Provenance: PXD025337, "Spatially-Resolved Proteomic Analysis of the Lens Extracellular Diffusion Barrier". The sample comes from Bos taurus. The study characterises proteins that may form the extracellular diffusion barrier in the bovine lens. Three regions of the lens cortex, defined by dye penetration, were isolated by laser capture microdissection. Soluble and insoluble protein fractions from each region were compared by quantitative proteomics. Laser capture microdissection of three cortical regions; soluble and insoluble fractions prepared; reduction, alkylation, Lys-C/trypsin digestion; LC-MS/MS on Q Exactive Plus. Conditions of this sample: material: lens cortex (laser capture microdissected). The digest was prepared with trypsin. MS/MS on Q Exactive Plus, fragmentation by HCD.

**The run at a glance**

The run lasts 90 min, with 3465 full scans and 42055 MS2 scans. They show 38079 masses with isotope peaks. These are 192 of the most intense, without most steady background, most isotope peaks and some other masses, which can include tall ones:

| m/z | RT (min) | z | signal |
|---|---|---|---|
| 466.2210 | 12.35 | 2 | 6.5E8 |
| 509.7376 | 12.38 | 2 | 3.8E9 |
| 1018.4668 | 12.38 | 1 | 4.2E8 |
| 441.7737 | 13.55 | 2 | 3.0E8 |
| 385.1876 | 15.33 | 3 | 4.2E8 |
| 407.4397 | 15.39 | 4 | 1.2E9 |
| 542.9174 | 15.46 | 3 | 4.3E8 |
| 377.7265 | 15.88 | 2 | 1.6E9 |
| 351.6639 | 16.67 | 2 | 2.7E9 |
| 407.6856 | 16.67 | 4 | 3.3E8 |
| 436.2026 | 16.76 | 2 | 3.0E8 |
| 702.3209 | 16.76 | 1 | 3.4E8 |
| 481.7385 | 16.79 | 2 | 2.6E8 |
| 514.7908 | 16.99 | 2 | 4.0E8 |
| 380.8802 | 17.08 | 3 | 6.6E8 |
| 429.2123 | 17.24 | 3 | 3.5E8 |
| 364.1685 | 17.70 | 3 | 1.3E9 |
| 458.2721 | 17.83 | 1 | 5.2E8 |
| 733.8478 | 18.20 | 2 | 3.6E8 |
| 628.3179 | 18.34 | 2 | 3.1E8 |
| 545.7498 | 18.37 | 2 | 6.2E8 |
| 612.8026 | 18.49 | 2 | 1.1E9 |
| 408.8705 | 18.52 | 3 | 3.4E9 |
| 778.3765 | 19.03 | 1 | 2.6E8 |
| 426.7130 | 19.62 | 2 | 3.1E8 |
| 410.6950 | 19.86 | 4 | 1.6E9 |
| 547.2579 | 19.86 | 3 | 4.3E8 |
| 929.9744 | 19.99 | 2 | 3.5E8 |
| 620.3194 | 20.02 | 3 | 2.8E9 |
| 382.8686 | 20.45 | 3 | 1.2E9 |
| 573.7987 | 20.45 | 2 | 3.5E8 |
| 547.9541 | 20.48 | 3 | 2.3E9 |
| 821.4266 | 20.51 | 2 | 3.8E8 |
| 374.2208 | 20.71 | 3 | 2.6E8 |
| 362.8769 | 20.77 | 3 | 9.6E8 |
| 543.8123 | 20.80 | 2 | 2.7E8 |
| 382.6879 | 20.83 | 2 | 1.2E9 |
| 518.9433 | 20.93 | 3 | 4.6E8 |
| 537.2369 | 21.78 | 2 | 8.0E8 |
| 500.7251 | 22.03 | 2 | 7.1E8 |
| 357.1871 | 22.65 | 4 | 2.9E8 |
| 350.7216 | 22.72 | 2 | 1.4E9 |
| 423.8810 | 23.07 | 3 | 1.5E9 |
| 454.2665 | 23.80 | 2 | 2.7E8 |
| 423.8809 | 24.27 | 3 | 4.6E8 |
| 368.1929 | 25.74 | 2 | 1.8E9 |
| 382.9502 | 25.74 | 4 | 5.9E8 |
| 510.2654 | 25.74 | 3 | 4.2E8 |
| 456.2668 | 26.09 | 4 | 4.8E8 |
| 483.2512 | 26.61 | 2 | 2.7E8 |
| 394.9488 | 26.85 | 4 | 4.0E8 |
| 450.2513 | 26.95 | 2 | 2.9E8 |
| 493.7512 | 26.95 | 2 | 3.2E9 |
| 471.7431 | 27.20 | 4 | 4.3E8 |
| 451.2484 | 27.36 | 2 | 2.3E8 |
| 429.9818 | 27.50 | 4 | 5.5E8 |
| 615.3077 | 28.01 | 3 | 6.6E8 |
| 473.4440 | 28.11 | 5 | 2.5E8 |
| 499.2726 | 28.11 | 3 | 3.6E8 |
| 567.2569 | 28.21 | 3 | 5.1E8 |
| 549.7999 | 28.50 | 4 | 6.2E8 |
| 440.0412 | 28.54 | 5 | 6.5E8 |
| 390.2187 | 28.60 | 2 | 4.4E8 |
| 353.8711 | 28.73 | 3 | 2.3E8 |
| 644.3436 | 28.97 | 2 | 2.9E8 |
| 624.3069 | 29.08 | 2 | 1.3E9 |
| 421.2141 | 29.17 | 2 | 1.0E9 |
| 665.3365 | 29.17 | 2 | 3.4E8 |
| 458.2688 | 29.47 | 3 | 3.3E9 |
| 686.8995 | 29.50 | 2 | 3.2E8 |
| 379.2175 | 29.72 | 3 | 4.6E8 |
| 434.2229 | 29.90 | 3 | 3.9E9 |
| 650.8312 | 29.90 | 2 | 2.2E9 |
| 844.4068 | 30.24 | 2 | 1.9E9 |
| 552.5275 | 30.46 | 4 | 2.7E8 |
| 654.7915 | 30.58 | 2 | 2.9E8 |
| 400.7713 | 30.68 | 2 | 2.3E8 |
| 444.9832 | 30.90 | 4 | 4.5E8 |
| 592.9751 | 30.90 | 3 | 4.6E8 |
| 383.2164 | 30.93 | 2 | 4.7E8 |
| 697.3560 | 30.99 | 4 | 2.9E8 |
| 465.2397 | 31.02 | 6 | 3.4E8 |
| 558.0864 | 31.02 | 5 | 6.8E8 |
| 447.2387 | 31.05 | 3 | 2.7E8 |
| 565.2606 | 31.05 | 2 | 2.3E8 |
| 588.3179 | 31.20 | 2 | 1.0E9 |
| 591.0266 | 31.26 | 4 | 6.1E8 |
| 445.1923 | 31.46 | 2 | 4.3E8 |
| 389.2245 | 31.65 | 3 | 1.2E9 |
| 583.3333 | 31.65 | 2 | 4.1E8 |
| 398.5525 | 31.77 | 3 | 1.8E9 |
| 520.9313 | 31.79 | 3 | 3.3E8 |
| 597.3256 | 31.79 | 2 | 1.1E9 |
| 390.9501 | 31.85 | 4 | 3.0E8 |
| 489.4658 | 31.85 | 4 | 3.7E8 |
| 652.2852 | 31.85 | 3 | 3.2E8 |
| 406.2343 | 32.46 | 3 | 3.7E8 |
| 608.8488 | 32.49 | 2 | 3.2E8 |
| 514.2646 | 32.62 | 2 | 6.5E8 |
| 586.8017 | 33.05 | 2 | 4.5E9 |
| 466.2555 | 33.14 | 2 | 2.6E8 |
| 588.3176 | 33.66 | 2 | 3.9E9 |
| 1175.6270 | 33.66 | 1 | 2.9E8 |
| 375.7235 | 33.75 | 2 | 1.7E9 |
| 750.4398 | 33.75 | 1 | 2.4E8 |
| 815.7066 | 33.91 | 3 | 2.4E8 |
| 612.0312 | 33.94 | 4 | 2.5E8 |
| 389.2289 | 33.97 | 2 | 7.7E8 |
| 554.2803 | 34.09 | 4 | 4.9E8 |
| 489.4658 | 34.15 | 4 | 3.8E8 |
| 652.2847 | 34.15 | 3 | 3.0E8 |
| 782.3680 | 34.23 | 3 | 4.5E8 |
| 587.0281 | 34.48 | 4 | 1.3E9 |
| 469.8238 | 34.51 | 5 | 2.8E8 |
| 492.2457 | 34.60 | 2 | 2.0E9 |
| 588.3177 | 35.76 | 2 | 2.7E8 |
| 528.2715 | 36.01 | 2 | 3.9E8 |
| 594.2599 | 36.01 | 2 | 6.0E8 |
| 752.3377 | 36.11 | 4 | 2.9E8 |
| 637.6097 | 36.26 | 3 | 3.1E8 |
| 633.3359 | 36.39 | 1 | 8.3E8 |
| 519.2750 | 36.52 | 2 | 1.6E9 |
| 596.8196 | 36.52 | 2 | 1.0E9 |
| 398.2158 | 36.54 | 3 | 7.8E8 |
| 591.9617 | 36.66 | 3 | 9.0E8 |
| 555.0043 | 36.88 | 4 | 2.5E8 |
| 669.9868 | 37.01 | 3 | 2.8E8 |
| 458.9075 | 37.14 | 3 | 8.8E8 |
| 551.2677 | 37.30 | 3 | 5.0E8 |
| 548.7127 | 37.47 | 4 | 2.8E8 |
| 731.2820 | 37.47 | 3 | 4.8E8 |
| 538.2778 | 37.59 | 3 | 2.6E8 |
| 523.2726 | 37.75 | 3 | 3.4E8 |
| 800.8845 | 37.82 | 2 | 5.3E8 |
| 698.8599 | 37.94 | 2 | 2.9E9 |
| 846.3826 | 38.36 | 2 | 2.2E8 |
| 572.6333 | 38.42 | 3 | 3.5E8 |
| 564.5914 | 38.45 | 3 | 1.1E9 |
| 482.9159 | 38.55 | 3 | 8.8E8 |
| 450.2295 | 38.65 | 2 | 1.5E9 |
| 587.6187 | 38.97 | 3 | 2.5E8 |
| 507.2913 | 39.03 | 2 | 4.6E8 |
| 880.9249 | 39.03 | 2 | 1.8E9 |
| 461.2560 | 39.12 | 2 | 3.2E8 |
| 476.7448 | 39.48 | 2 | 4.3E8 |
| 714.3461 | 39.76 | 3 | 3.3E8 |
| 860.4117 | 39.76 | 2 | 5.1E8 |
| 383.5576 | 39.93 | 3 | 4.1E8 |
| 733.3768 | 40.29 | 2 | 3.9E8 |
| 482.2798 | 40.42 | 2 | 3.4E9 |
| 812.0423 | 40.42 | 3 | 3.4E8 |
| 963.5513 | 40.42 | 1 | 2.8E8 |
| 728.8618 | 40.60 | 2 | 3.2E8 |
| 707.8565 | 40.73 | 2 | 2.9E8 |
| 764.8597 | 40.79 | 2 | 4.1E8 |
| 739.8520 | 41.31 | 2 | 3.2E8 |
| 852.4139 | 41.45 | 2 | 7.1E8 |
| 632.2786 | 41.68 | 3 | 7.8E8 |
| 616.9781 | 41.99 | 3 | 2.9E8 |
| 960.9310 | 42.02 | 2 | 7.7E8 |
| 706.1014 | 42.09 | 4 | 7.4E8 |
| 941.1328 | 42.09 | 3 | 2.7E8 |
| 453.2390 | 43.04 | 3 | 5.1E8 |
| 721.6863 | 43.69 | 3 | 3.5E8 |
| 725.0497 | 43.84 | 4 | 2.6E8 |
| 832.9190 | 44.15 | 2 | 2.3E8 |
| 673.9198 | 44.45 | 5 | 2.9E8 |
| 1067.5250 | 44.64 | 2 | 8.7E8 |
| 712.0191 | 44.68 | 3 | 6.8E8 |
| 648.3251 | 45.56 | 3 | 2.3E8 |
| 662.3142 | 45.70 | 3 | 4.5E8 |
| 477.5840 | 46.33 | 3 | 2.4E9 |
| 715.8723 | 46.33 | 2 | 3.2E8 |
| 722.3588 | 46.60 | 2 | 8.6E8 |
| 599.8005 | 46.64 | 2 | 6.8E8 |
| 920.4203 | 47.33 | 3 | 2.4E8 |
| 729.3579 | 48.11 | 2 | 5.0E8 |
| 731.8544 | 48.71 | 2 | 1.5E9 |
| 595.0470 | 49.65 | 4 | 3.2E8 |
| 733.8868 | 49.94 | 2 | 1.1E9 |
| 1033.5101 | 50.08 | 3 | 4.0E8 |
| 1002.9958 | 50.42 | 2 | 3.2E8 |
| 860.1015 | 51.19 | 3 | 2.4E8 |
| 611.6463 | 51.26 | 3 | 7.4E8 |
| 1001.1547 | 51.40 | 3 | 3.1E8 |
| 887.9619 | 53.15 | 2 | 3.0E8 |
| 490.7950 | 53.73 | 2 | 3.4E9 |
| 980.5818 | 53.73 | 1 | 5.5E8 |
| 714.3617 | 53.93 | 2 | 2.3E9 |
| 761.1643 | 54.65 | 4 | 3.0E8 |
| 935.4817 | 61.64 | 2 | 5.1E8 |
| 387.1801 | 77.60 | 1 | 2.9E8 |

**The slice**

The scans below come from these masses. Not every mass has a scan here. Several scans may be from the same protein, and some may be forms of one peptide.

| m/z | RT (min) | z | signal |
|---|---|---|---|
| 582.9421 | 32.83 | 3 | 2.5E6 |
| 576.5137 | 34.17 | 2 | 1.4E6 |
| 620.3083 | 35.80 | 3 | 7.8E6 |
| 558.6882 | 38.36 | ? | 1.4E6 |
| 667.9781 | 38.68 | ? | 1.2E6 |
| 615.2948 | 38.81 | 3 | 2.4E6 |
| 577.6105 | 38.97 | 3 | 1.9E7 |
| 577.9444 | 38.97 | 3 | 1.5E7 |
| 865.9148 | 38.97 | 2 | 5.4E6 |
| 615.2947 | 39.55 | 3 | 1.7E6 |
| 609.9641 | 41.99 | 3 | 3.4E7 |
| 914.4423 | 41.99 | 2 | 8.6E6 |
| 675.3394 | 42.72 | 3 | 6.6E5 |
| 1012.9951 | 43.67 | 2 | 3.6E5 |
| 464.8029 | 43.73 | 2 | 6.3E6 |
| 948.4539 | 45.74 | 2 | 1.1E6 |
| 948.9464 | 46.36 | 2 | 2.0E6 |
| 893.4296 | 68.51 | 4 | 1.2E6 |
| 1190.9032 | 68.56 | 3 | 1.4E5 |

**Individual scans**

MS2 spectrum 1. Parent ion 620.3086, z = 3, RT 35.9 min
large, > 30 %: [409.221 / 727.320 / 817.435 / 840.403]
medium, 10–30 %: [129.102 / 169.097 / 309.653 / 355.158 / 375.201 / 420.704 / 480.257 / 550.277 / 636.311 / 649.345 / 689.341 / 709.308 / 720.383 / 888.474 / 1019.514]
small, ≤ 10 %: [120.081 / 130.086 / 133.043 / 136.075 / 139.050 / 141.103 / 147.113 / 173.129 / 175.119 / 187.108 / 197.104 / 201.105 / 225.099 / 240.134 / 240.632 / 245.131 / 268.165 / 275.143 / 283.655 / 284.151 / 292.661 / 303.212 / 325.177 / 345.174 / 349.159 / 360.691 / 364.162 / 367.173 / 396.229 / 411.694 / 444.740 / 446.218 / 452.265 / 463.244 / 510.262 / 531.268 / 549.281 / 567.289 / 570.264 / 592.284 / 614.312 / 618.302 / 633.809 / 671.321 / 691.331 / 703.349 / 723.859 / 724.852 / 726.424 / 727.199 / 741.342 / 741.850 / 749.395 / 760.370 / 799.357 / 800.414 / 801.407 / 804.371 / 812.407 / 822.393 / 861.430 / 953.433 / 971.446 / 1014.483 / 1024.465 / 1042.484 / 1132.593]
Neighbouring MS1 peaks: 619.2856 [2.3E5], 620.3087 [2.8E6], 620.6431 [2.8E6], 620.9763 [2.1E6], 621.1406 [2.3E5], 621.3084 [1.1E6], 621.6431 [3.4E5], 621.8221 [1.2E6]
Assignments:
129.102 y1-H2O
130.086 y1-NH3
133.043 C(cam) immonium
141.103 int. AP-CO
147.113 y1
169.097 int. AP
187.108 int. VS
197.104 a2
225.099 b2
240.134 int. APA
240.632 b5^2
245.131 int. LM
268.165 int. PAV
275.143 b6-H2O^2
284.151 b6^2
303.212 y2
325.177 y5^2
349.159 b4-H2O
355.158 b7-H2O^2
360.691 y6^2
364.162 b7^2
367.173 b4
409.221 y7^2
420.704 b8^2
444.740 y8^2
446.218 y3-NH3
452.265 a5
463.244 y3
480.257 b5
510.262 y9^2
549.281 b6-H2O
550.277 y4
567.289 b6
570.264 b11^2
649.345 y5
703.349 y6-NH3
709.308 b7-H2O
720.383 y6
727.320 b7
800.414 y7-NH3
812.407 a8
817.435 y7
822.393 b8-H2O
840.403 b8
861.430 y16^2
888.474 y8
953.433 b9-H2O
971.446 b9
1014.483 a10
1019.514 y9
1024.465 b10-H2O
1042.484 b10
1132.593 y10
Interpretation: HSAALSC[+57.0215]LMAPAVSC[+57.0215]RK
Certainty: near certain, 99%
Protein: Lengsin (LGSN, F1MZE0)

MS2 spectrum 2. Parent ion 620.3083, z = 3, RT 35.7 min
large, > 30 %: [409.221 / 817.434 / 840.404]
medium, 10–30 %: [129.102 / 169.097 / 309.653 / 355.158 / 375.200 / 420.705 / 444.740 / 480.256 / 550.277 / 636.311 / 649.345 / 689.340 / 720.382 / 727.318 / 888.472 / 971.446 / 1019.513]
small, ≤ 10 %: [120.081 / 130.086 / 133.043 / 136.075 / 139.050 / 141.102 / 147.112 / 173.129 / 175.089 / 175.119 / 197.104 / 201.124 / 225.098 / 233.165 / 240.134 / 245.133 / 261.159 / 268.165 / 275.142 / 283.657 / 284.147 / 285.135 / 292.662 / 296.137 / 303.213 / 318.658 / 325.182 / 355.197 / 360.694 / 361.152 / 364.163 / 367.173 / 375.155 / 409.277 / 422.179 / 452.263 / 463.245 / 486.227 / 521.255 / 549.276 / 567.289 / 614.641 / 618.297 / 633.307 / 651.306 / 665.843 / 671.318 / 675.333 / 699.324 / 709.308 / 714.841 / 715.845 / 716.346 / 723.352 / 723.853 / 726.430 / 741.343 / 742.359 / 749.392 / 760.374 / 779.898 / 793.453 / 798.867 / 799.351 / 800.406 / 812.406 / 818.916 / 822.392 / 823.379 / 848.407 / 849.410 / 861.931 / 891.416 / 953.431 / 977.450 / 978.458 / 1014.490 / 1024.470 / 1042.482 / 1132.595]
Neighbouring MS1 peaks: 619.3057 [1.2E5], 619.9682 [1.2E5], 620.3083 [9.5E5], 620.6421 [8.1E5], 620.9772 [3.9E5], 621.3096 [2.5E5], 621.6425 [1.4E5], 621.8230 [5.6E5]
The same precursor as scan 1 and at about the same time. Recurring here: that scan's y6, y6^2, y7, y7^2, y8, y8^2, y9 and y10.
Assignments:
129.102 y1-H2O
130.086 y1-NH3
133.043 C(cam) immonium
141.102 int. AP-CO
147.112 y1
169.097 int. AP
173.129 int. LS-CO
197.104 a2
201.124 int. LS
225.098 b2
240.134 int. APA
245.133 int. LM
268.165 int. PAV
275.142 b6-H2O^2
284.147 b6^2
296.137 b3
303.213 y2
355.158 b7-H2O^2
355.197 int. PAVS
360.694 y6^2
361.152 int. LSC[+57.0215]
364.163 b7^2
367.173 b4
409.221 y7^2
420.705 b8^2
444.740 y8^2
452.263 a5
463.245 y3
480.256 b5
486.227 b9^2
549.276 b6-H2O
550.277 y4
567.289 b6
649.345 y5
699.324 a7
709.308 b7-H2O
720.382 y6
727.318 b7
800.406 y7-NH3
812.406 a8
817.434 y7
822.392 b8-H2O
840.404 b8
888.472 y8
953.431 b9-H2O
971.446 b9
1014.490 a10
1019.513 y9
1024.470 b10-H2O
1042.482 b10
1132.595 y10
Interpretation: HSAALSC[+57.0215]LMAPAVSC[+57.0215]RK
Certainty: near certain, 99%
Protein: Lengsin (LGSN, F1MZE0)

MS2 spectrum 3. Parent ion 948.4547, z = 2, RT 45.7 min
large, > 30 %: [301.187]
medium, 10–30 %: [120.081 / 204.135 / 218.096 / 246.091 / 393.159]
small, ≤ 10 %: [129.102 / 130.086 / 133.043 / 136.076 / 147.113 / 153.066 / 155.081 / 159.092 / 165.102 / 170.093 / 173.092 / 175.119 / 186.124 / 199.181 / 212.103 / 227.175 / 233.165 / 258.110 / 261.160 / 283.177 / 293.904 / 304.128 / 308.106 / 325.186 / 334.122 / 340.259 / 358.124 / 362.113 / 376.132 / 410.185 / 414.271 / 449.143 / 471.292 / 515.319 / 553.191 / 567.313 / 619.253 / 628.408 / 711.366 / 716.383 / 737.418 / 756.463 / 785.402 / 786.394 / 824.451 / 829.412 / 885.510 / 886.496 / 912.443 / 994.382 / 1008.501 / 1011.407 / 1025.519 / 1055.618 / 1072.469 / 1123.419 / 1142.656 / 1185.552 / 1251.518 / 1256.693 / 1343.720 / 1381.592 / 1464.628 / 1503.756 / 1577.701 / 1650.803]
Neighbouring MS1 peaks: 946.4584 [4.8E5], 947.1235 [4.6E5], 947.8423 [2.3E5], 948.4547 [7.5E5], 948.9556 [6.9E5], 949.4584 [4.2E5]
Assignments:
120.081 F immonium
129.102 y1-H2O
130.086 y1-NH3
133.043 C(cam) immonium
147.113 y1
155.081 int. PG
186.124 y2-H2O
204.135 y2
218.096 a2
246.091 b2
258.110 int. EQ
283.177 y3-H2O
301.187 y3
308.106 int. FC[+57.0215]
362.113 int. C[+57.0215]SN
376.132 b3-NH3
393.159 b3
414.271 y4
449.143 int. C[+57.0215]SNS
515.319 y5
553.191 b4
628.408 y6
756.463 y7
885.510 y8
994.382 b9-NH3
1011.407 b9
1055.618 y10
1123.419 b10-NH3
1142.656 y11
1256.693 y12
1343.720 y13
1381.592 b12
1464.628 b13-H2O
1503.756 y14
1577.701 b14-H2O
1650.803 y15
Interpretation: NMFC[+57.0215]SNSGIEQLTIPGK
Certainty: near certain, 99%
Protein: Lengsin (LGSN, F1MZE0)

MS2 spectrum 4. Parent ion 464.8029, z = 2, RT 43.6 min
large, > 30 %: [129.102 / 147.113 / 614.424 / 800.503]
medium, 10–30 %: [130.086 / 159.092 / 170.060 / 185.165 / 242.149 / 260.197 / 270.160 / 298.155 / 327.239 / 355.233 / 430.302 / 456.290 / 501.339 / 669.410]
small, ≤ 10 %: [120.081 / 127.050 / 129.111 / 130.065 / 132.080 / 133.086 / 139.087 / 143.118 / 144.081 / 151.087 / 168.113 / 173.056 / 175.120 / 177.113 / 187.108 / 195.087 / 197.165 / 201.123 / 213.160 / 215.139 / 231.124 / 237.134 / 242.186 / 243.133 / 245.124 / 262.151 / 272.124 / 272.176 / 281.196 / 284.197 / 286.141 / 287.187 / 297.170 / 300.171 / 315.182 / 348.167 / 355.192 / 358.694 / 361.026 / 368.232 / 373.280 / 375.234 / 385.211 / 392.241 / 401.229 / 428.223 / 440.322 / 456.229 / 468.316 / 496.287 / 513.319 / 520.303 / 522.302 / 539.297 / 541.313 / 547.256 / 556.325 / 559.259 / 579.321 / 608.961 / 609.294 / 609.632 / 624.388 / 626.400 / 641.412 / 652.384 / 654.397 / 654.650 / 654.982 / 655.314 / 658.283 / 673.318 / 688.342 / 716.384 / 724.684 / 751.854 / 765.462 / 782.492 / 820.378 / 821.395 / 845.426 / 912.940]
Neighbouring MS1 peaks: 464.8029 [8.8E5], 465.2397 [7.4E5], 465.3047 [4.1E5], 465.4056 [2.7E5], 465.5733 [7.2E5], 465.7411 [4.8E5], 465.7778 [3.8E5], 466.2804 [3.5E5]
Assignments:
129.102 y1-H2O
130.086 y1-NH3
147.113 y1
159.092 W immonium
242.149 int. LAG
242.186 y2-H2O
260.197 y2
272.176 int. WL-CO
284.197 int. GLL
287.187 a2
297.170 b2-H2O
298.155 b2-NH3
300.171 int. WL
315.182 b2
355.233 int. LAGL
373.280 y3
392.241 y7-NH3^2
430.302 y4
456.290 parent-NH3^2
501.339 y5
539.297 b5-NH3
556.325 b5
614.424 y6
641.412 a6
652.384 b6-NH3
669.410 b6
765.462 b7-NH3
782.492 b7
800.503 y7
Interpretation: KWLAGLLK
Certainty: near certain, 99%
Protein: Lengsin (LGSN, F1MZE0)

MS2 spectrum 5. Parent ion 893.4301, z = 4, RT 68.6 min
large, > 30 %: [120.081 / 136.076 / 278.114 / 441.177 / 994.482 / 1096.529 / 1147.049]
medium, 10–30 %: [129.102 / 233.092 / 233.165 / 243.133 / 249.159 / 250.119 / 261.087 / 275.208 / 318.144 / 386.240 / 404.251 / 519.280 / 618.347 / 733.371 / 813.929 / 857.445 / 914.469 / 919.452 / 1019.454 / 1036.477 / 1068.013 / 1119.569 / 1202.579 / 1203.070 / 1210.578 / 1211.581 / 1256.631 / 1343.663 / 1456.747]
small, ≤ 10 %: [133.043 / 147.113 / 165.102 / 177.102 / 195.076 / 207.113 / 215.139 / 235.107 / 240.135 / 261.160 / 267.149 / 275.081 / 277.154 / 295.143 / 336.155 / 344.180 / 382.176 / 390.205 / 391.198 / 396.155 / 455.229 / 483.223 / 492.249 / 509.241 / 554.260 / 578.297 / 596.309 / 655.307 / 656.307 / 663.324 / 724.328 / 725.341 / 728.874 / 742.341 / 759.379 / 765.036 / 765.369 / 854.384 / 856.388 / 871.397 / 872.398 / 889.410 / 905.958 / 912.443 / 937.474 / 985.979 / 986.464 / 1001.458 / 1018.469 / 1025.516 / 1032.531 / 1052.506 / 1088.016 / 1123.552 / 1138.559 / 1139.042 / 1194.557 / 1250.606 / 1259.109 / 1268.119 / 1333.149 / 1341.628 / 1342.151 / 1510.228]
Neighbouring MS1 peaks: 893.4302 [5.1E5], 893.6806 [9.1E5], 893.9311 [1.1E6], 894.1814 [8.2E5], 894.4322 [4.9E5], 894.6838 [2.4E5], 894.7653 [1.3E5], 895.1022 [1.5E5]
Assignments:
120.081 F immonium
129.102 y1-H2O
133.043 C(cam) immonium
136.076 Y immonium
147.113 y1
207.113 int. SF-CO
215.139 int. IT
233.165 int. FI-CO
235.107 int. SF
243.133 int. IE
249.159 int. YI-CO
250.119 a2
261.087 b2-NH3
261.160 int. FI
267.149 int. FF-CO
275.081 int. C[+57.0215]N
275.208 y2
277.154 int. YI
278.114 b2
295.143 int. FF
318.144 int. TSF-H2O
336.155 int. TSF
344.180 int. IET
382.176 int. SFF
386.240 y3-H2O
390.205 int. FIE
391.198 int. NYI
404.251 y3
441.177 b3
483.223 int. TSFF
492.249 int. NYIT
519.280 y4
554.260 b4
618.347 y5
655.307 b5
663.324 y17^3
724.328 b6-H2O
728.874 y12^2
733.371 y6
742.341 b6
765.036 y20^3
765.369 y20^3 isotope
813.929 y14^2
857.445 y15^2
871.397 b7-H2O
889.410 b7
905.958 y16-NH3^2
914.469 y16^2
919.452 y7
985.979 y17-NH3^2
994.482 y17^2
1018.469 b8-H2O
1019.454 b8-NH3
1032.531 y8
1036.477 b8
1068.013 y18^2
1088.016 y19-NH3^2
1096.529 y19^2
1119.569 y9
1147.049 y20^2
1202.579 y21-H2O^2
1203.070 y21-NH3^2
1211.581 y21^2
1256.631 y10
1259.109 y22-H2O^2
1268.119 y22^2
1333.149 y23-NH3^2
1343.663 y11
1456.747 y12
Interpretation: YNYITSFFIETGFC[+57.0215]NSGILSHSLWDVDEKK
Certainty: near certain, 99%
Protein: Lengsin (LGSN, F1MZE0)

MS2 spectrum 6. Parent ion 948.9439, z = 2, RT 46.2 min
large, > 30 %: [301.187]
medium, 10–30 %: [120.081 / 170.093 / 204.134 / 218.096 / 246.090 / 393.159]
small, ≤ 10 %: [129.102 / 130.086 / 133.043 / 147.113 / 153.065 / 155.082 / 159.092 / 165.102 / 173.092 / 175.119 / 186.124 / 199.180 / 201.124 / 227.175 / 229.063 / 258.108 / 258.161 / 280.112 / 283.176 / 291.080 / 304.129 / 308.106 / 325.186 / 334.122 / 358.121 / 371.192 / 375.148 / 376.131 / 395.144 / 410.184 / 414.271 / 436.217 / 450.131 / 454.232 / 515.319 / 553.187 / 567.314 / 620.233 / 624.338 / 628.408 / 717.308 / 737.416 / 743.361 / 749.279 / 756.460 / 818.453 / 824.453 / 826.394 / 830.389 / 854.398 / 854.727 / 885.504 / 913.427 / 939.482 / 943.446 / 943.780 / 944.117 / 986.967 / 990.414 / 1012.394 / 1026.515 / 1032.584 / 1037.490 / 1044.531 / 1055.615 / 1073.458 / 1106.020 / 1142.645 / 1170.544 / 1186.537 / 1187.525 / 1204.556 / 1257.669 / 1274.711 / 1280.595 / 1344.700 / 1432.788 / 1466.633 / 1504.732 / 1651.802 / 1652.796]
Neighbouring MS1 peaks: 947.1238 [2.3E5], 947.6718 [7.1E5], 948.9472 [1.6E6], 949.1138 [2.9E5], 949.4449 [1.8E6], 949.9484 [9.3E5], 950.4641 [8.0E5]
Compared with scan 3, this peptide measures about 0.98 Da heavier. Recurring here: scan 3's y3, y4, y5, y6, y7, y8, y10 and y11. Shifted by that mass: scan 3's b9 to 1012.394, y12 to 1257.669, y13 to 1344.700, y14 to 1504.732, y15 to 1651.802.
Assignments:
120.081 F immonium
129.102 y1-H2O
130.086 y1-NH3
133.043 C(cam) immonium
147.113 y1
155.082 int. PG
186.124 y2-H2O
204.134 y2
218.096 a2
229.063 b2-NH3
246.090 b2
258.108 int. EQ
280.112 int. FC[+57.0215]-CO
283.176 y3-H2O
301.187 y3
308.106 int. FC[+57.0215]
371.192 int. IEQ
375.148 b3-H2O
376.131 b3-NH3
393.159 b3
414.271 y4
450.131 int. C[+57.0215]SN[+0.9840]S
515.319 y5
553.187 b4
628.408 y6
756.460 y7
885.504 y8
1012.394 b9
1055.615 y10
1142.645 y11
1257.669 y12
1344.700 y13
1504.732 y14
1651.802 y15
1652.796 y15 isotope
Interpretation: NMFC[+57.0215]SN[+0.9840]SGIEQLTIPGK
Certainty: near certain, 99%
Protein: Lengsin (LGSN, F1MZE0)

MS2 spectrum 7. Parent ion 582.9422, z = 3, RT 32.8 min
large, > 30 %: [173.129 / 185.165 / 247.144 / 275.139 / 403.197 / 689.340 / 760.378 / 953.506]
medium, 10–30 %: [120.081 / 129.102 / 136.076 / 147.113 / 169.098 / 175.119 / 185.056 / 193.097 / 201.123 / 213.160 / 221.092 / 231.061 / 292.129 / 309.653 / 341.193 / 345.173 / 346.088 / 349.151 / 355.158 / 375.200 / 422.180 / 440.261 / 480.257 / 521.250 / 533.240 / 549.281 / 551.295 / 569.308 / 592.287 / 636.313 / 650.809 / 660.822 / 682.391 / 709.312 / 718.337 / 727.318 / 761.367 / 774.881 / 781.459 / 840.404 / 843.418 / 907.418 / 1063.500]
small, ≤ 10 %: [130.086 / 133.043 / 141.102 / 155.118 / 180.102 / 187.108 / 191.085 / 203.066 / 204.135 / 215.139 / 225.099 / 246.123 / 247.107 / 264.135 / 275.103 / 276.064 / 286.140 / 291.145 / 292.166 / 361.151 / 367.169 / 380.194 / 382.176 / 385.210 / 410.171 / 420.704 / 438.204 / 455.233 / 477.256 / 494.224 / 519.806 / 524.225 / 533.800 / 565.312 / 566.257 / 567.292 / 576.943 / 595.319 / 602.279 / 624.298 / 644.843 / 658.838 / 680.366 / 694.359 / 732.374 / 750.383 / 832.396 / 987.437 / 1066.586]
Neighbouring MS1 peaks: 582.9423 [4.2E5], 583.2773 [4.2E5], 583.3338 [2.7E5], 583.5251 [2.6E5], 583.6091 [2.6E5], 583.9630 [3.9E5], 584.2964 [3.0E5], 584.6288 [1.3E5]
Relative to scan 2, the neutral mass is about 112.10 Da lighter. Shared peaks include that scan's b2, b4, b5, b6, b7, b8 and b8^2. Shifted by that mass: scan 2's y9 to 907.418 (y8 here).
Assignments:
133.043 C(cam) immonium
175.119 y1
225.099 b2
275.139 b6-H2O^2
345.173 y6^2
355.158 b7-H2O^2
361.151 int. LSC[+57.0215]
367.169 b4
420.704 b8^2
422.180 y3
480.257 b5
494.224 b9^2
521.250 y4
549.281 b6-H2O
567.292 b6
576.943 parent-H2O^3
592.287 y5
689.340 y6
709.312 b7-H2O
727.318 b7
760.378 y7
840.404 b8
843.418 y8-CH4SO
907.418 y8
987.437 b9
Interpretation: HSAALSC[+57.0215]LM[+15.9949]APAVSC[+57.0215]R
Certainty: near certain, 99%
Protein: Lengsin (LGSN, F1MZE0)
Looks chimeric with: VLGDVIEVHGK, charge 2, m/z 583.33; its peaks: y1 147.113, y2 204.135, b2 213.160, y3 341.193, b4 385.210, y4 440.261, y5 569.308, y6 682.391, y7 781.459, y9 953.506, y10 1066.586

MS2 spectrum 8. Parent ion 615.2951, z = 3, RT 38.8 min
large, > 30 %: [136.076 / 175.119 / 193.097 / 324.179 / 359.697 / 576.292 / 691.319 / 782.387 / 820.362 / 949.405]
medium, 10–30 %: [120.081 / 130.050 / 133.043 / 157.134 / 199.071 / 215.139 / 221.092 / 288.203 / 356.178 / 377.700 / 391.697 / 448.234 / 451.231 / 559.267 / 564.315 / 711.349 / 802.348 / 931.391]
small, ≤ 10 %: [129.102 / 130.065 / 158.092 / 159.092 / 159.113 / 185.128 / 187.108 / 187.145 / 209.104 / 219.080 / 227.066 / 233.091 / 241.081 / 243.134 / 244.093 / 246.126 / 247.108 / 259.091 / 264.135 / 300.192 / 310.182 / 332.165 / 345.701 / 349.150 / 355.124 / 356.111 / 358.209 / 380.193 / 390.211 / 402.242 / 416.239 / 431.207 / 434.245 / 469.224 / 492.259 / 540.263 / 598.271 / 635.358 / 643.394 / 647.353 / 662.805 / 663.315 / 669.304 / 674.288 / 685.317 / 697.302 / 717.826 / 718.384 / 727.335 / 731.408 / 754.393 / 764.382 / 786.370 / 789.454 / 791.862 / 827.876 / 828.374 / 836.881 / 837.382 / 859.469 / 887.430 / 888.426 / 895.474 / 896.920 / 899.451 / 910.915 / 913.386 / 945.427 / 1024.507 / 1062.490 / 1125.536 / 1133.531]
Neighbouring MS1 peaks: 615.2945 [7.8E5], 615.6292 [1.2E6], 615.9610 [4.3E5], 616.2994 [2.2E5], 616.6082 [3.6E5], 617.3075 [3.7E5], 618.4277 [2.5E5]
Assignments:
133.043 C(cam) immonium
157.134 int. AL-CO
158.092 y1-NH3
175.119 y1
185.128 int. AL
209.104 int. HA
215.139 a2
219.080 int. M[+15.9949]A
241.081 int. EE-H2O
243.134 b2
244.093 int. DQ
259.091 int. EE
288.203 y2
332.165 int. ALM[+15.9949]
356.178 b6^2
380.193 b3
391.697 b7^2
431.207 y3-NH3
448.234 y3
451.231 b4
469.224 int. HALM[+15.9949]
559.267 y4-NH3
564.315 b5
576.292 y4
647.353 b6-CH4SO
674.288 y5-NH3
691.319 y5
711.349 b6
718.384 b7-CH4SO
754.393 a7
764.382 b7-H2O
782.387 b7
802.348 y6-H2O
820.362 y6
895.474 b8
931.391 y7-H2O
949.405 y7
1024.507 b9
1062.490 y8
1133.531 y9
Interpretation: LEHALM[+15.9949]ALEEDQC[+57.0215]LR
Certainty: near certain, 99%
Protein: Lengsin (LGSN, F1MZE0)

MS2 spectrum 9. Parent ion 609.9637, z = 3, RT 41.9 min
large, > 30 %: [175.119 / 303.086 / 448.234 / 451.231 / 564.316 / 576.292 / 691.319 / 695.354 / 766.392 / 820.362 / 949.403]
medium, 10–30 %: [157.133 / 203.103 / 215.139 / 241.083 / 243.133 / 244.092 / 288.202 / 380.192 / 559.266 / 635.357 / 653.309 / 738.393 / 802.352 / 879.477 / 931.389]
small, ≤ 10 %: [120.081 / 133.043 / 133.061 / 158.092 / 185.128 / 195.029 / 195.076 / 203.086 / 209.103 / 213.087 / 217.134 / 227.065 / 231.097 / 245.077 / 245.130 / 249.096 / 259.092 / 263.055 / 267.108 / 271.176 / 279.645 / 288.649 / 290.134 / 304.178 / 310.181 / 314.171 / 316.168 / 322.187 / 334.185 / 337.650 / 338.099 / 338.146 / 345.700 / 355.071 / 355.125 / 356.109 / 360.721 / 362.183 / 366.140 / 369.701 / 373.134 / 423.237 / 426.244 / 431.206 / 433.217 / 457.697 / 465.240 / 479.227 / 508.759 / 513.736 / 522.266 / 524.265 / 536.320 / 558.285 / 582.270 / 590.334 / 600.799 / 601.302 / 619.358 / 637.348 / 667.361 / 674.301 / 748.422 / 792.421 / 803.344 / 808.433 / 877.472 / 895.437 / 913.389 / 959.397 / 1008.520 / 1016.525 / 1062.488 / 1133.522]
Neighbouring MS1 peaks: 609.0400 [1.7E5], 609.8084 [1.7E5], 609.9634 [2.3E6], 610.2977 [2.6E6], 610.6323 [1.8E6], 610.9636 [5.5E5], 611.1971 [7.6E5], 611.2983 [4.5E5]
Relative to scan 8, the neutral mass is about 15.99 Da lighter. The peaks in common include that scan's y2, y3, y4, y5, y6, y7, y8 and y9. Shifted by that mass: scan 8's b6 to 695.354, b7 to 766.392, b8 to 879.477, b9 to 1008.520.
Assignments:
133.043 C(cam) immonium
157.133 int. AL-CO
158.092 y1-NH3
175.119 y1
185.128 int. AL
203.086 int. MA
209.103 int. HA
215.139 a2
227.065 int. ED-H2O
231.097 int. EE-CO
241.083 int. EE-H2O
243.133 b2
244.092 int. DQ
245.077 int. ED
245.130 int. LM
249.096 int. EH-H2O
259.092 int. EE
267.108 int. EH
271.176 y2-NH3
288.202 y2
288.649 y4^2
314.171 int. ALE
316.168 int. ALM
322.187 int. HAL
337.650 y5-NH3^2
338.146 int. EHA
355.125 int. EDQ-H2O
362.183 b3-H2O
373.134 int. EDQ
380.192 b3
423.237 a4
431.206 y3-NH3
433.217 b4-H2O
448.234 y3
451.231 b4
536.320 a5
558.285 y4-H2O
559.266 y4-NH3
564.316 b5
576.292 y4
667.361 a6
691.319 y5
695.354 b6
738.393 a7
766.392 b7
802.352 y6-H2O
820.362 y6
879.477 b8
931.389 y7-H2O
949.403 y7
1008.520 b9
1062.488 y8
1133.522 y9
Interpretation: LEHALMALEEDQC[+57.0215]LR
Certainty: near certain, 99%
Protein: Lengsin (LGSN, F1MZE0)

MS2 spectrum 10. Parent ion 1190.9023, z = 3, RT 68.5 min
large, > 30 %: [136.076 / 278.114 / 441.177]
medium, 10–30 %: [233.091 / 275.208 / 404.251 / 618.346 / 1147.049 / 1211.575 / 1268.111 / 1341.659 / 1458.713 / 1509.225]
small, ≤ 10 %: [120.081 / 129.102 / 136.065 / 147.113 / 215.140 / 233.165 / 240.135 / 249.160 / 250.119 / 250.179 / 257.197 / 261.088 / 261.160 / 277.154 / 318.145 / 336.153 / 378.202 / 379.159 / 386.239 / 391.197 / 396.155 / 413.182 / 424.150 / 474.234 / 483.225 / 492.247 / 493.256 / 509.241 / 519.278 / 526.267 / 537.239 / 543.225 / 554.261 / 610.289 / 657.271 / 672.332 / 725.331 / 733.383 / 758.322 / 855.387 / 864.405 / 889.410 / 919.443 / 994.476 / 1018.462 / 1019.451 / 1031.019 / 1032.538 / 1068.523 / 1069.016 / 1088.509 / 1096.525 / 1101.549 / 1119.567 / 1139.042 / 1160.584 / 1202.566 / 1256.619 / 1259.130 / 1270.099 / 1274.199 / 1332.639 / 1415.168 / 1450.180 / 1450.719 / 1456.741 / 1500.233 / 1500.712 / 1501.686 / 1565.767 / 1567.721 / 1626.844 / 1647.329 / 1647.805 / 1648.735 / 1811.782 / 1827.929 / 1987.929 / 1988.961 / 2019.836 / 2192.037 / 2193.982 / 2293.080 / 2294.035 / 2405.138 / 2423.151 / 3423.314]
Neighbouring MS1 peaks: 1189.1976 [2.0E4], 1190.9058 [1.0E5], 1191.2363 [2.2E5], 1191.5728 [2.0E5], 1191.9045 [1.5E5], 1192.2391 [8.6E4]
Same neutral mass as scan 5, in a different charge state and at about the same time. Recurring here: that scan's y9, y10, y12, y17^2, y19^2, y20^2, y21^2 and y22^2.
Assignments:
120.081 F immonium
129.102 y1-H2O
136.076 Y immonium
147.113 y1
215.140 int. IT
233.165 int. FI-CO
249.160 int. YI-CO
250.119 a2
257.197 y2-H2O
261.088 b2-NH3
261.160 int. FI
275.208 y2
277.154 int. YI
278.114 b2
318.145 int. TSF-H2O
336.153 int. TSF
378.202 int. YIT
386.239 y3-H2O
391.197 int. NYI
404.251 y3
413.182 a3
424.150 b3-NH3
441.177 b3
483.225 int. TSFF
492.247 int. NYIT
519.278 y4
526.267 a4
537.239 b4-NH3
554.261 b4
618.346 y5
672.332 y11^2
733.383 y6
889.410 b7
919.443 y7
994.476 y17^2
1018.462 b8-H2O
1019.451 b8-NH3
1032.538 y8
1096.525 y19^2
1101.549 y9-H2O
1119.567 y9
1147.049 y20^2
1202.566 y21-H2O^2
1211.575 y21^2
1256.619 y10
1268.111 y22^2
1270.099 b22^2
1332.639 y23-H2O^2
1341.659 y23^2
1415.168 y24^2
1450.180 y25-NH3^2
1456.741 y12
1458.713 y25^2
1500.233 y26-H2O^2
1500.712 y26-NH3^2
1509.225 y26^2
1565.767 y27^2
1626.844 y14
1648.735 b28^2
1827.929 y16
1987.929 y17
2192.037 y19
2293.080 y20
2405.138 y21-NH3
Interpretation: YNYITSFFIETGFC[+57.0215]NSGILSHSLWDVDEKK
Certainty: near certain, 99%
Protein: Lengsin (LGSN, F1MZE0)

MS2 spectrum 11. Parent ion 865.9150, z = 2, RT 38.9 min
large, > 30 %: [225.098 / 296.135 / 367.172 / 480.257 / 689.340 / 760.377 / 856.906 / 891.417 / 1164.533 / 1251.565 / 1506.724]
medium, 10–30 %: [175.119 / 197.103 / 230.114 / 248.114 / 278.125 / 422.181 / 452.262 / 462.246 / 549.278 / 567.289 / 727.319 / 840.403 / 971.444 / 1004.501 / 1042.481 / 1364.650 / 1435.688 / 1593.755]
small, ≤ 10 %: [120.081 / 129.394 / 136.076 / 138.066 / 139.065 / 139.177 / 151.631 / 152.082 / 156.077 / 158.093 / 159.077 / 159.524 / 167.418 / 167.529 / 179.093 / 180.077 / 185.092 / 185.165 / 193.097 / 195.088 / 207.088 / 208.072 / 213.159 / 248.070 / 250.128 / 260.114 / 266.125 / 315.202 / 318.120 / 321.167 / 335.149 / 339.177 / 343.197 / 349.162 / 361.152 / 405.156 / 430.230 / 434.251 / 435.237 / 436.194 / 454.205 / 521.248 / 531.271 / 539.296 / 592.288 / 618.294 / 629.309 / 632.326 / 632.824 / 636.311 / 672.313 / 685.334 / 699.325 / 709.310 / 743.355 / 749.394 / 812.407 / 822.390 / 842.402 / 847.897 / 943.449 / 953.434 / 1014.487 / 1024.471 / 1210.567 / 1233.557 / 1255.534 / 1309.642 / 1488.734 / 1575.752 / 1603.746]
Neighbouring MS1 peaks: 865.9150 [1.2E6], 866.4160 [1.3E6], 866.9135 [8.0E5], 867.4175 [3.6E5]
Compared with scan 7, the neutral mass is about 15.99 Da lighter. Shared peaks include scan 7's b7, b8, y1, y3, y4, y5, y6 and y7. Shifted by that mass: that scan's b9 to 971.444, y8 to 891.417.
Assignments:
158.093 y1-NH3
159.077 int. SA
175.119 y1
197.103 a2
207.088 b2-H2O
225.098 b2
230.114 int. SAA
248.070 int. SC[+57.0215]
278.125 b3-H2O
296.135 b3
318.120 y2-NH3
335.149 y2
339.177 a4
343.197 int. SAAL
349.162 b4-H2O
361.152 int. LSC[+57.0215]
367.172 b4
405.156 y3-NH3
422.181 y3
452.262 a5
462.246 b5-H2O
480.257 b5
521.248 y4
539.296 a6
549.278 b6-H2O
567.289 b6
592.288 y5
672.313 y6-NH3
689.340 y6
699.325 a7
709.310 b7-H2O
727.319 b7
743.355 y7-NH3
760.377 y7
812.407 a8
822.390 b8-H2O
840.403 b8
856.906 parent-H2O^2
891.417 y8
943.449 a9
953.434 b9-H2O
971.444 b9
1004.501 y9
1014.487 a10
1024.471 b10-H2O
1042.481 b10
1164.533 y10
1210.567 b12
1233.557 y11-H2O
1251.565 y11
1309.642 b13
1364.650 y12
1435.688 y13
1506.724 y14
1575.752 y15-H2O
1593.755 y15
Interpretation: HSAALSC[+57.0215]LMAPAVSC[+57.0215]R
Certainty: near certain, 99%
Protein: Lengsin (LGSN, F1MZE0)

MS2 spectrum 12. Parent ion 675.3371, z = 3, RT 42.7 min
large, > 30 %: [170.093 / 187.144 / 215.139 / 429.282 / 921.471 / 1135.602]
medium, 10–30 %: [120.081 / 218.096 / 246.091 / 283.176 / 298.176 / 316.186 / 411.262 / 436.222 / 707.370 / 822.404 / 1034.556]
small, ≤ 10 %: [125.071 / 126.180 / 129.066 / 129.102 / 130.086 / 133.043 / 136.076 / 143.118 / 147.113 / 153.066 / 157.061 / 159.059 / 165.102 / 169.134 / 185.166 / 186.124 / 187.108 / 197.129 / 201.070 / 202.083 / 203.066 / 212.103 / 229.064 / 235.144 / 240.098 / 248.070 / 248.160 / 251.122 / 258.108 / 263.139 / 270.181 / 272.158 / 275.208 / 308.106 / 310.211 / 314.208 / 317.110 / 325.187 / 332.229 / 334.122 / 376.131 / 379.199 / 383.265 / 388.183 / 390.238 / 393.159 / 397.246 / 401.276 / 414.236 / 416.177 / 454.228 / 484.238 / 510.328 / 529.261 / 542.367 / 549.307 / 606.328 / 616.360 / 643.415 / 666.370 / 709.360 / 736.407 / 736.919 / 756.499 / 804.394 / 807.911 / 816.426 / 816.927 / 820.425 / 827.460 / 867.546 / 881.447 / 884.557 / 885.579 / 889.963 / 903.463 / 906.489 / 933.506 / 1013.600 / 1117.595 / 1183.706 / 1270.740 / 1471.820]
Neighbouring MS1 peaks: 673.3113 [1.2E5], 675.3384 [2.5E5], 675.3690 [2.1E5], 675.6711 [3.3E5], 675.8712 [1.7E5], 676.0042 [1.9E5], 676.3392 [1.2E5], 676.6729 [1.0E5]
Relative to scan 3, this peptide measures about 128.09 Da heavier. Recurring here: that scan's b2, b3 and y1. Moved by the same mass: scan 3's y2 to 332.229 (y3 here), y3 to 429.282 (y4 here), y4 to 542.367 (y5 here), y5 to 643.415 (y6 here), y6 to 756.499 (y7 here).
Assignments:
120.081 F immonium
129.102 y1-H2O
130.086 y1-NH3
133.043 C(cam) immonium
147.113 y1
218.096 a2
229.064 b2-NH3
246.091 b2
275.208 y2
283.176 int. PGK
332.229 y3
376.131 b3-NH3
393.159 b3
429.282 y4
542.367 y5
643.415 y6
736.407 y14^2
756.499 y7
807.911 y15-NH3^2
816.426 y15^2
816.927 y15^2 isotope
881.447 y16-NH3^2
884.557 y8
889.963 y16^2
1013.600 y9
1183.706 y11
1270.740 y12
1471.820 y14
Interpretation: NMFC[+57.0215]SNSGIEQLTIPGKK
Certainty: near certain, 99%
Protein: Lengsin (LGSN, F1MZE0)
Looks chimeric with: TLTIVDTGIGMTK, charge 2, m/z 675.37; its peaks: b2 215.139, y2 248.160, b3 316.186, y3 379.199, y4 436.222, y5 549.307, y6 606.328, y8 822.404, y9 921.471, y10 1034.556, y11 1135.602

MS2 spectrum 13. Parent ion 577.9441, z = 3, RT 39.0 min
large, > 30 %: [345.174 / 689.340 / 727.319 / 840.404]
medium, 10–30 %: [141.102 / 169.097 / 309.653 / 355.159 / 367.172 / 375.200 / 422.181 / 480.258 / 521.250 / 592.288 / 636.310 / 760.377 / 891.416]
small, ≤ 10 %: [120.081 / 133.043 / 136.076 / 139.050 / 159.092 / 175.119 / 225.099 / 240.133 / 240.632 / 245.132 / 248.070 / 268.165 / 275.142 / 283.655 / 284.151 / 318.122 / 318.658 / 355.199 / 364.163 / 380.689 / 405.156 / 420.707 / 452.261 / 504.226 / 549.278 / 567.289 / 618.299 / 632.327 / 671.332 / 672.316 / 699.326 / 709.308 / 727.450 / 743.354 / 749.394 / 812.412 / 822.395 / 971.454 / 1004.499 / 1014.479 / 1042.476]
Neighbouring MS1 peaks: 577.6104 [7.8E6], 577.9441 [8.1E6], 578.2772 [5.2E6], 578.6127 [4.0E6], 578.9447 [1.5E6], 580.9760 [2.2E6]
Assignments:
133.043 C(cam) immonium
141.102 int. AP-CO
169.097 int. AP
175.119 y1
225.099 b2
240.133 int. APA
240.632 b5^2
245.132 int. LM
248.070 int. SC[+57.0215]
268.165 int. PAV
275.142 b6-H2O^2
284.151 b6^2
318.122 y2-NH3
345.174 y6^2
355.159 b7-H2O^2
355.199 int. PAVS
364.163 b7^2
367.172 b4
380.689 y7^2
405.156 y3-NH3
420.707 b8^2
422.181 y3
452.261 a5
480.258 b5
504.226 y4-NH3
521.250 y4
549.278 b6-H2O
567.289 b6
592.288 y5
671.332 y6-H2O
672.316 y6-NH3
689.340 y6
699.326 a7
709.308 b7-H2O
727.319 b7
743.354 y7-NH3
760.377 y7
812.412 a8
822.395 b8-H2O
840.404 b8
891.416 y8
1004.499 y9
1042.476 b10
Interpretation: HSAALSC[+57.0215]LMAPAVSC[+57.0215]R at M+1
Certainty: near certain, 99%
Protein: Lengsin (LGSN, F1MZE0)

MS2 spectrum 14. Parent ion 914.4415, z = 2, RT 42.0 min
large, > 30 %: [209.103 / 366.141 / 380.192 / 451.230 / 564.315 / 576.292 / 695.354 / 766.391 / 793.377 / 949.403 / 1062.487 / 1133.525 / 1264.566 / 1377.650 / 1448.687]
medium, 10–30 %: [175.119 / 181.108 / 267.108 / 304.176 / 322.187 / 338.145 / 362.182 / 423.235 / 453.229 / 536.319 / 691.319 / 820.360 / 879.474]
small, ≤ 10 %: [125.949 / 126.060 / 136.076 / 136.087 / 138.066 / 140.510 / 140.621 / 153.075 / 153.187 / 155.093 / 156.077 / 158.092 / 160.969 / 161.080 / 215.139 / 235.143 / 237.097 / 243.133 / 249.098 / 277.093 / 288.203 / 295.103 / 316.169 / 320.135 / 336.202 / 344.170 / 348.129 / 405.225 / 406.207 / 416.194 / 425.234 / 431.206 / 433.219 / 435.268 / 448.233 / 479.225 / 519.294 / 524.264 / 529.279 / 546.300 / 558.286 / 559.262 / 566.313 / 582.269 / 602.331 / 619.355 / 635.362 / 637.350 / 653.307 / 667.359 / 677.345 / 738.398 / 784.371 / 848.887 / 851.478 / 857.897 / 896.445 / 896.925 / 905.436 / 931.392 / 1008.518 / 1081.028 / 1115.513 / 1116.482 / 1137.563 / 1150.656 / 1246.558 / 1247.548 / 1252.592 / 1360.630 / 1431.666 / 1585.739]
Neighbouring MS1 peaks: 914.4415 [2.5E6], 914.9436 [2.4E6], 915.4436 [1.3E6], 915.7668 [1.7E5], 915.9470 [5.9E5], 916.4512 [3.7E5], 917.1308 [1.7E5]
The same neutral mass as scan 9, at another charge and at about the same time. The peaks in common include that scan's y2, y3, y4, y5, y6, y7, y8 and y9.
Assignments:
158.092 y1-NH3
175.119 y1
181.108 int. HA-CO
209.103 int. HA
215.139 a2
243.133 b2
249.098 int. EH-H2O
267.108 int. EH
288.203 y2
316.169 int. ALM
320.135 int. EHA-H2O
322.187 int. HAL
338.145 int. EHA
362.182 b3-H2O
380.192 b3
423.235 a4
431.206 y3-NH3
433.219 b4-H2O
448.233 y3
451.230 b4
453.229 int. HALM
536.319 a5
546.300 b5-H2O
559.262 y4-NH3
564.315 b5
576.292 y4
667.359 a6
677.345 b6-H2O
691.319 y5
695.354 b6
738.398 a7
766.391 b7
784.371 y13-H2O^2
793.377 y13^2
820.360 y6
848.887 y14-H2O^2
851.478 a8
857.897 y14^2
879.474 b8
905.436 parent-H2O^2
931.392 y7-H2O
949.403 y7
1008.518 b9
1062.487 y8
1115.513 y9-H2O
1133.525 y9
1137.563 b10
1246.558 y10-H2O
1247.548 y10-NH3
1252.592 b11
1264.566 y10
1360.630 y11-NH3
1377.650 y11
1431.666 y12-NH3
1448.687 y12
1585.739 y13
Interpretation: LEHALMALEEDQC[+57.0215]LR
Certainty: near certain, 99%
Protein: Lengsin (LGSN, F1MZE0)

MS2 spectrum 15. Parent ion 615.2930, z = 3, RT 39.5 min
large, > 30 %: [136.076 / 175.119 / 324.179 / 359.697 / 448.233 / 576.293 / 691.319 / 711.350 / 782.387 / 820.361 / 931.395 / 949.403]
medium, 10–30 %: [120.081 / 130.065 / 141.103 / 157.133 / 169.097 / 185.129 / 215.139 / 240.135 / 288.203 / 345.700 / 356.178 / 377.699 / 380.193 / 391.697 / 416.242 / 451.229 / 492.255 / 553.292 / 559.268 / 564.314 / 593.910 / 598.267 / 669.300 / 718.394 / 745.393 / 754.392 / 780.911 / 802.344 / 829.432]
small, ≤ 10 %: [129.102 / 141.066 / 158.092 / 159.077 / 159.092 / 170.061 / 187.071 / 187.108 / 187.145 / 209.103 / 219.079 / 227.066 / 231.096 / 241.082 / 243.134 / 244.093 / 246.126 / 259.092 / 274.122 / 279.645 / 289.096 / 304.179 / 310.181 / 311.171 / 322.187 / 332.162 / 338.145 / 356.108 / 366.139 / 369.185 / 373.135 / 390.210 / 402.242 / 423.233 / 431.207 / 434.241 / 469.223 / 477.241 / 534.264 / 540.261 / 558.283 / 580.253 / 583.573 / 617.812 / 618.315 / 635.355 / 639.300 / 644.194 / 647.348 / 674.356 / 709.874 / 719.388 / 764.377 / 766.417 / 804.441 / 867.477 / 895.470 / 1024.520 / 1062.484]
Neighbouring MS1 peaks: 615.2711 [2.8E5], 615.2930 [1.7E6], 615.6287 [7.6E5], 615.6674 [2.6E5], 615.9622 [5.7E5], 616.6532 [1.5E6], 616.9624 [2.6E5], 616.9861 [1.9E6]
Same precursor as scan 8. The peaks in common include scan 8's y1, y2, y3, y4, y5, y6, y7 and y8.
Assignments:
157.133 int. AL-CO
158.092 y1-NH3
175.119 y1
185.129 int. AL
209.103 int. HA
215.139 a2
219.079 int. M[+15.9949]A
231.096 int. EE-CO
241.082 int. EE-H2O
243.134 b2
244.093 int. DQ
246.126 int. C[+57.0215]L-CO
259.092 int. EE
274.122 int. C[+57.0215]L
288.203 y2
289.096 int. QC[+57.0215]
322.187 int. HAL
332.162 int. ALM[+15.9949]
338.145 int. EHA
356.178 b6^2
373.135 int. EDQ
380.193 b3
391.697 b7^2
423.233 a4
431.207 y3-NH3
448.233 y3
451.229 b4
469.223 int. HALM[+15.9949]
558.283 y4-H2O
559.268 y4-NH3
564.314 b5
576.293 y4
647.348 b6-CH4SO
691.319 y5
711.350 b6
754.392 a7
764.377 b7-H2O
782.387 b7
802.344 y6-H2O
820.361 y6
867.477 a8
895.470 b8
931.395 y7-H2O
949.403 y7
1024.520 b9
1062.484 y8
Interpretation: LEHALM[+15.9949]ALEEDQC[+57.0215]LR
Certainty: near certain, 99%
Protein: Lengsin (LGSN, F1MZE0)

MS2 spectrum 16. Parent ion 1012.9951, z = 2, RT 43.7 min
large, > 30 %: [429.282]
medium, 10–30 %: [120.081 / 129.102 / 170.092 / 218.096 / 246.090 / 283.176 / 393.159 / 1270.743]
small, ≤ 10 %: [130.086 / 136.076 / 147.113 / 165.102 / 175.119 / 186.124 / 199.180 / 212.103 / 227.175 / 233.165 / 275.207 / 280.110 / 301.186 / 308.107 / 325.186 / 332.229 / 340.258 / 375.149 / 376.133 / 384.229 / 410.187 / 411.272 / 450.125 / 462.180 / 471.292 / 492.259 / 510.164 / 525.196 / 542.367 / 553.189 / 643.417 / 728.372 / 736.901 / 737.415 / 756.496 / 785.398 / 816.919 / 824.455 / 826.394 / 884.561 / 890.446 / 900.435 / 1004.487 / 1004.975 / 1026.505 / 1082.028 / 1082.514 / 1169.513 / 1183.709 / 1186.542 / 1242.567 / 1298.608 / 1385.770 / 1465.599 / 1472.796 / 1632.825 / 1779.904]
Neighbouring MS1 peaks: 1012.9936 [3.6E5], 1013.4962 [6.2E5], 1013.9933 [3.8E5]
Relative to scan 12, this peptide measures about 0.99 Da heavier. Recurring here: that scan's y3, y4, y5, y6, y7, y8, y11 and y12. Moved by the same mass, divided by the ion's charge: that scan's y14 to 1472.796, y14^2 to 736.901, y15^2 to 816.919, y16^2 to 890.446.
Assignments:
120.081 F immonium
129.102 y1-H2O
130.086 y1-NH3
147.113 y1
186.124 int. GK
218.096 a2
246.090 b2
275.207 y2
280.110 int. FC[+57.0215]-CO
283.176 int. PGK
308.107 int. FC[+57.0215]
332.229 y3
375.149 b3-H2O
376.133 b3-NH3
393.159 b3
411.272 y4-H2O
429.282 y4
450.125 int. C[+57.0215]SN[+0.9840]S
510.164 int. FC[+57.0215]SN[+0.9840]
525.196 a4
542.367 y5
553.189 b4
643.417 y6
736.901 y14^2
756.496 y7
816.919 y15^2
884.561 y8
890.446 y16^2
1004.487 parent-NH3^2
1183.709 y11
1270.743 y12
1385.770 y13
1465.599 b13-H2O
1472.796 y14
1632.825 y15
1779.904 y16
Interpretation: NMFC[+57.0215]SN[+0.9840]SGIEQLTIPGKK
Certainty: near certain, 99%
Protein: Lengsin (LGSN, F1MZE0)

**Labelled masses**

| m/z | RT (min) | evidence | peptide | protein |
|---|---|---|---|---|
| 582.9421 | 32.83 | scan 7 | HSAALSC[+57.0215]LM[+15.9949]APAVSC[+57.0215]R | LGSN |
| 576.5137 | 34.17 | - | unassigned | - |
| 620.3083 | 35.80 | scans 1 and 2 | HSAALSC[+57.0215]LMAPAVSC[+57.0215]RK | LGSN |
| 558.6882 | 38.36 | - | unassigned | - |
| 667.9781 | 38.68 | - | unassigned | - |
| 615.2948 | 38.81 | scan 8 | LEHALM[+15.9949]ALEEDQC[+57.0215]LR | LGSN |
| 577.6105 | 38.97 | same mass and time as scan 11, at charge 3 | HSAALSC[+57.0215]LMAPAVSC[+57.0215]R | LGSN |
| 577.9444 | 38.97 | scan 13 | HSAALSC[+57.0215]LMAPAVSC[+57.0215]R at M+1 | LGSN |
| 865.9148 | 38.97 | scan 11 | HSAALSC[+57.0215]LMAPAVSC[+57.0215]R | LGSN |
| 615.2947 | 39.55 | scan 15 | LEHALM[+15.9949]ALEEDQC[+57.0215]LR | LGSN |
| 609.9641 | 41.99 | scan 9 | LEHALMALEEDQC[+57.0215]LR | LGSN |
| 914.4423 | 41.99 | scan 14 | LEHALMALEEDQC[+57.0215]LR | LGSN |
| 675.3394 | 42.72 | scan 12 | NMFC[+57.0215]SNSGIEQLTIPGKK | LGSN |
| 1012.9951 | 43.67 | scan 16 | NMFC[+57.0215]SN[+0.9840]SGIEQLTIPGKK | LGSN |
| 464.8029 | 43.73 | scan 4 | KWLAGLLK | LGSN |
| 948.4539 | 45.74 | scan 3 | NMFC[+57.0215]SNSGIEQLTIPGK | LGSN |
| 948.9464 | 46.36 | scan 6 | NMFC[+57.0215]SN[+0.9840]SGIEQLTIPGK | LGSN |
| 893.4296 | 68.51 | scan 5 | YNYITSFFIETGFC[+57.0215]NSGILSHSLWDVDEKK | LGSN |
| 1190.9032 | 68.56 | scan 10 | YNYITSFFIETGFC[+57.0215]NSGILSHSLWDVDEKK | LGSN |

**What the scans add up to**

- Scans 1, 2, 3, 4, 5, 6, 7, 8, 9, 10, 11, 12, 13, 14, 15 and 16: 7 peptides of Lengsin (LGSN, F1MZE0). These scans cover residues 361-432 and 524-538 of its 574 residues.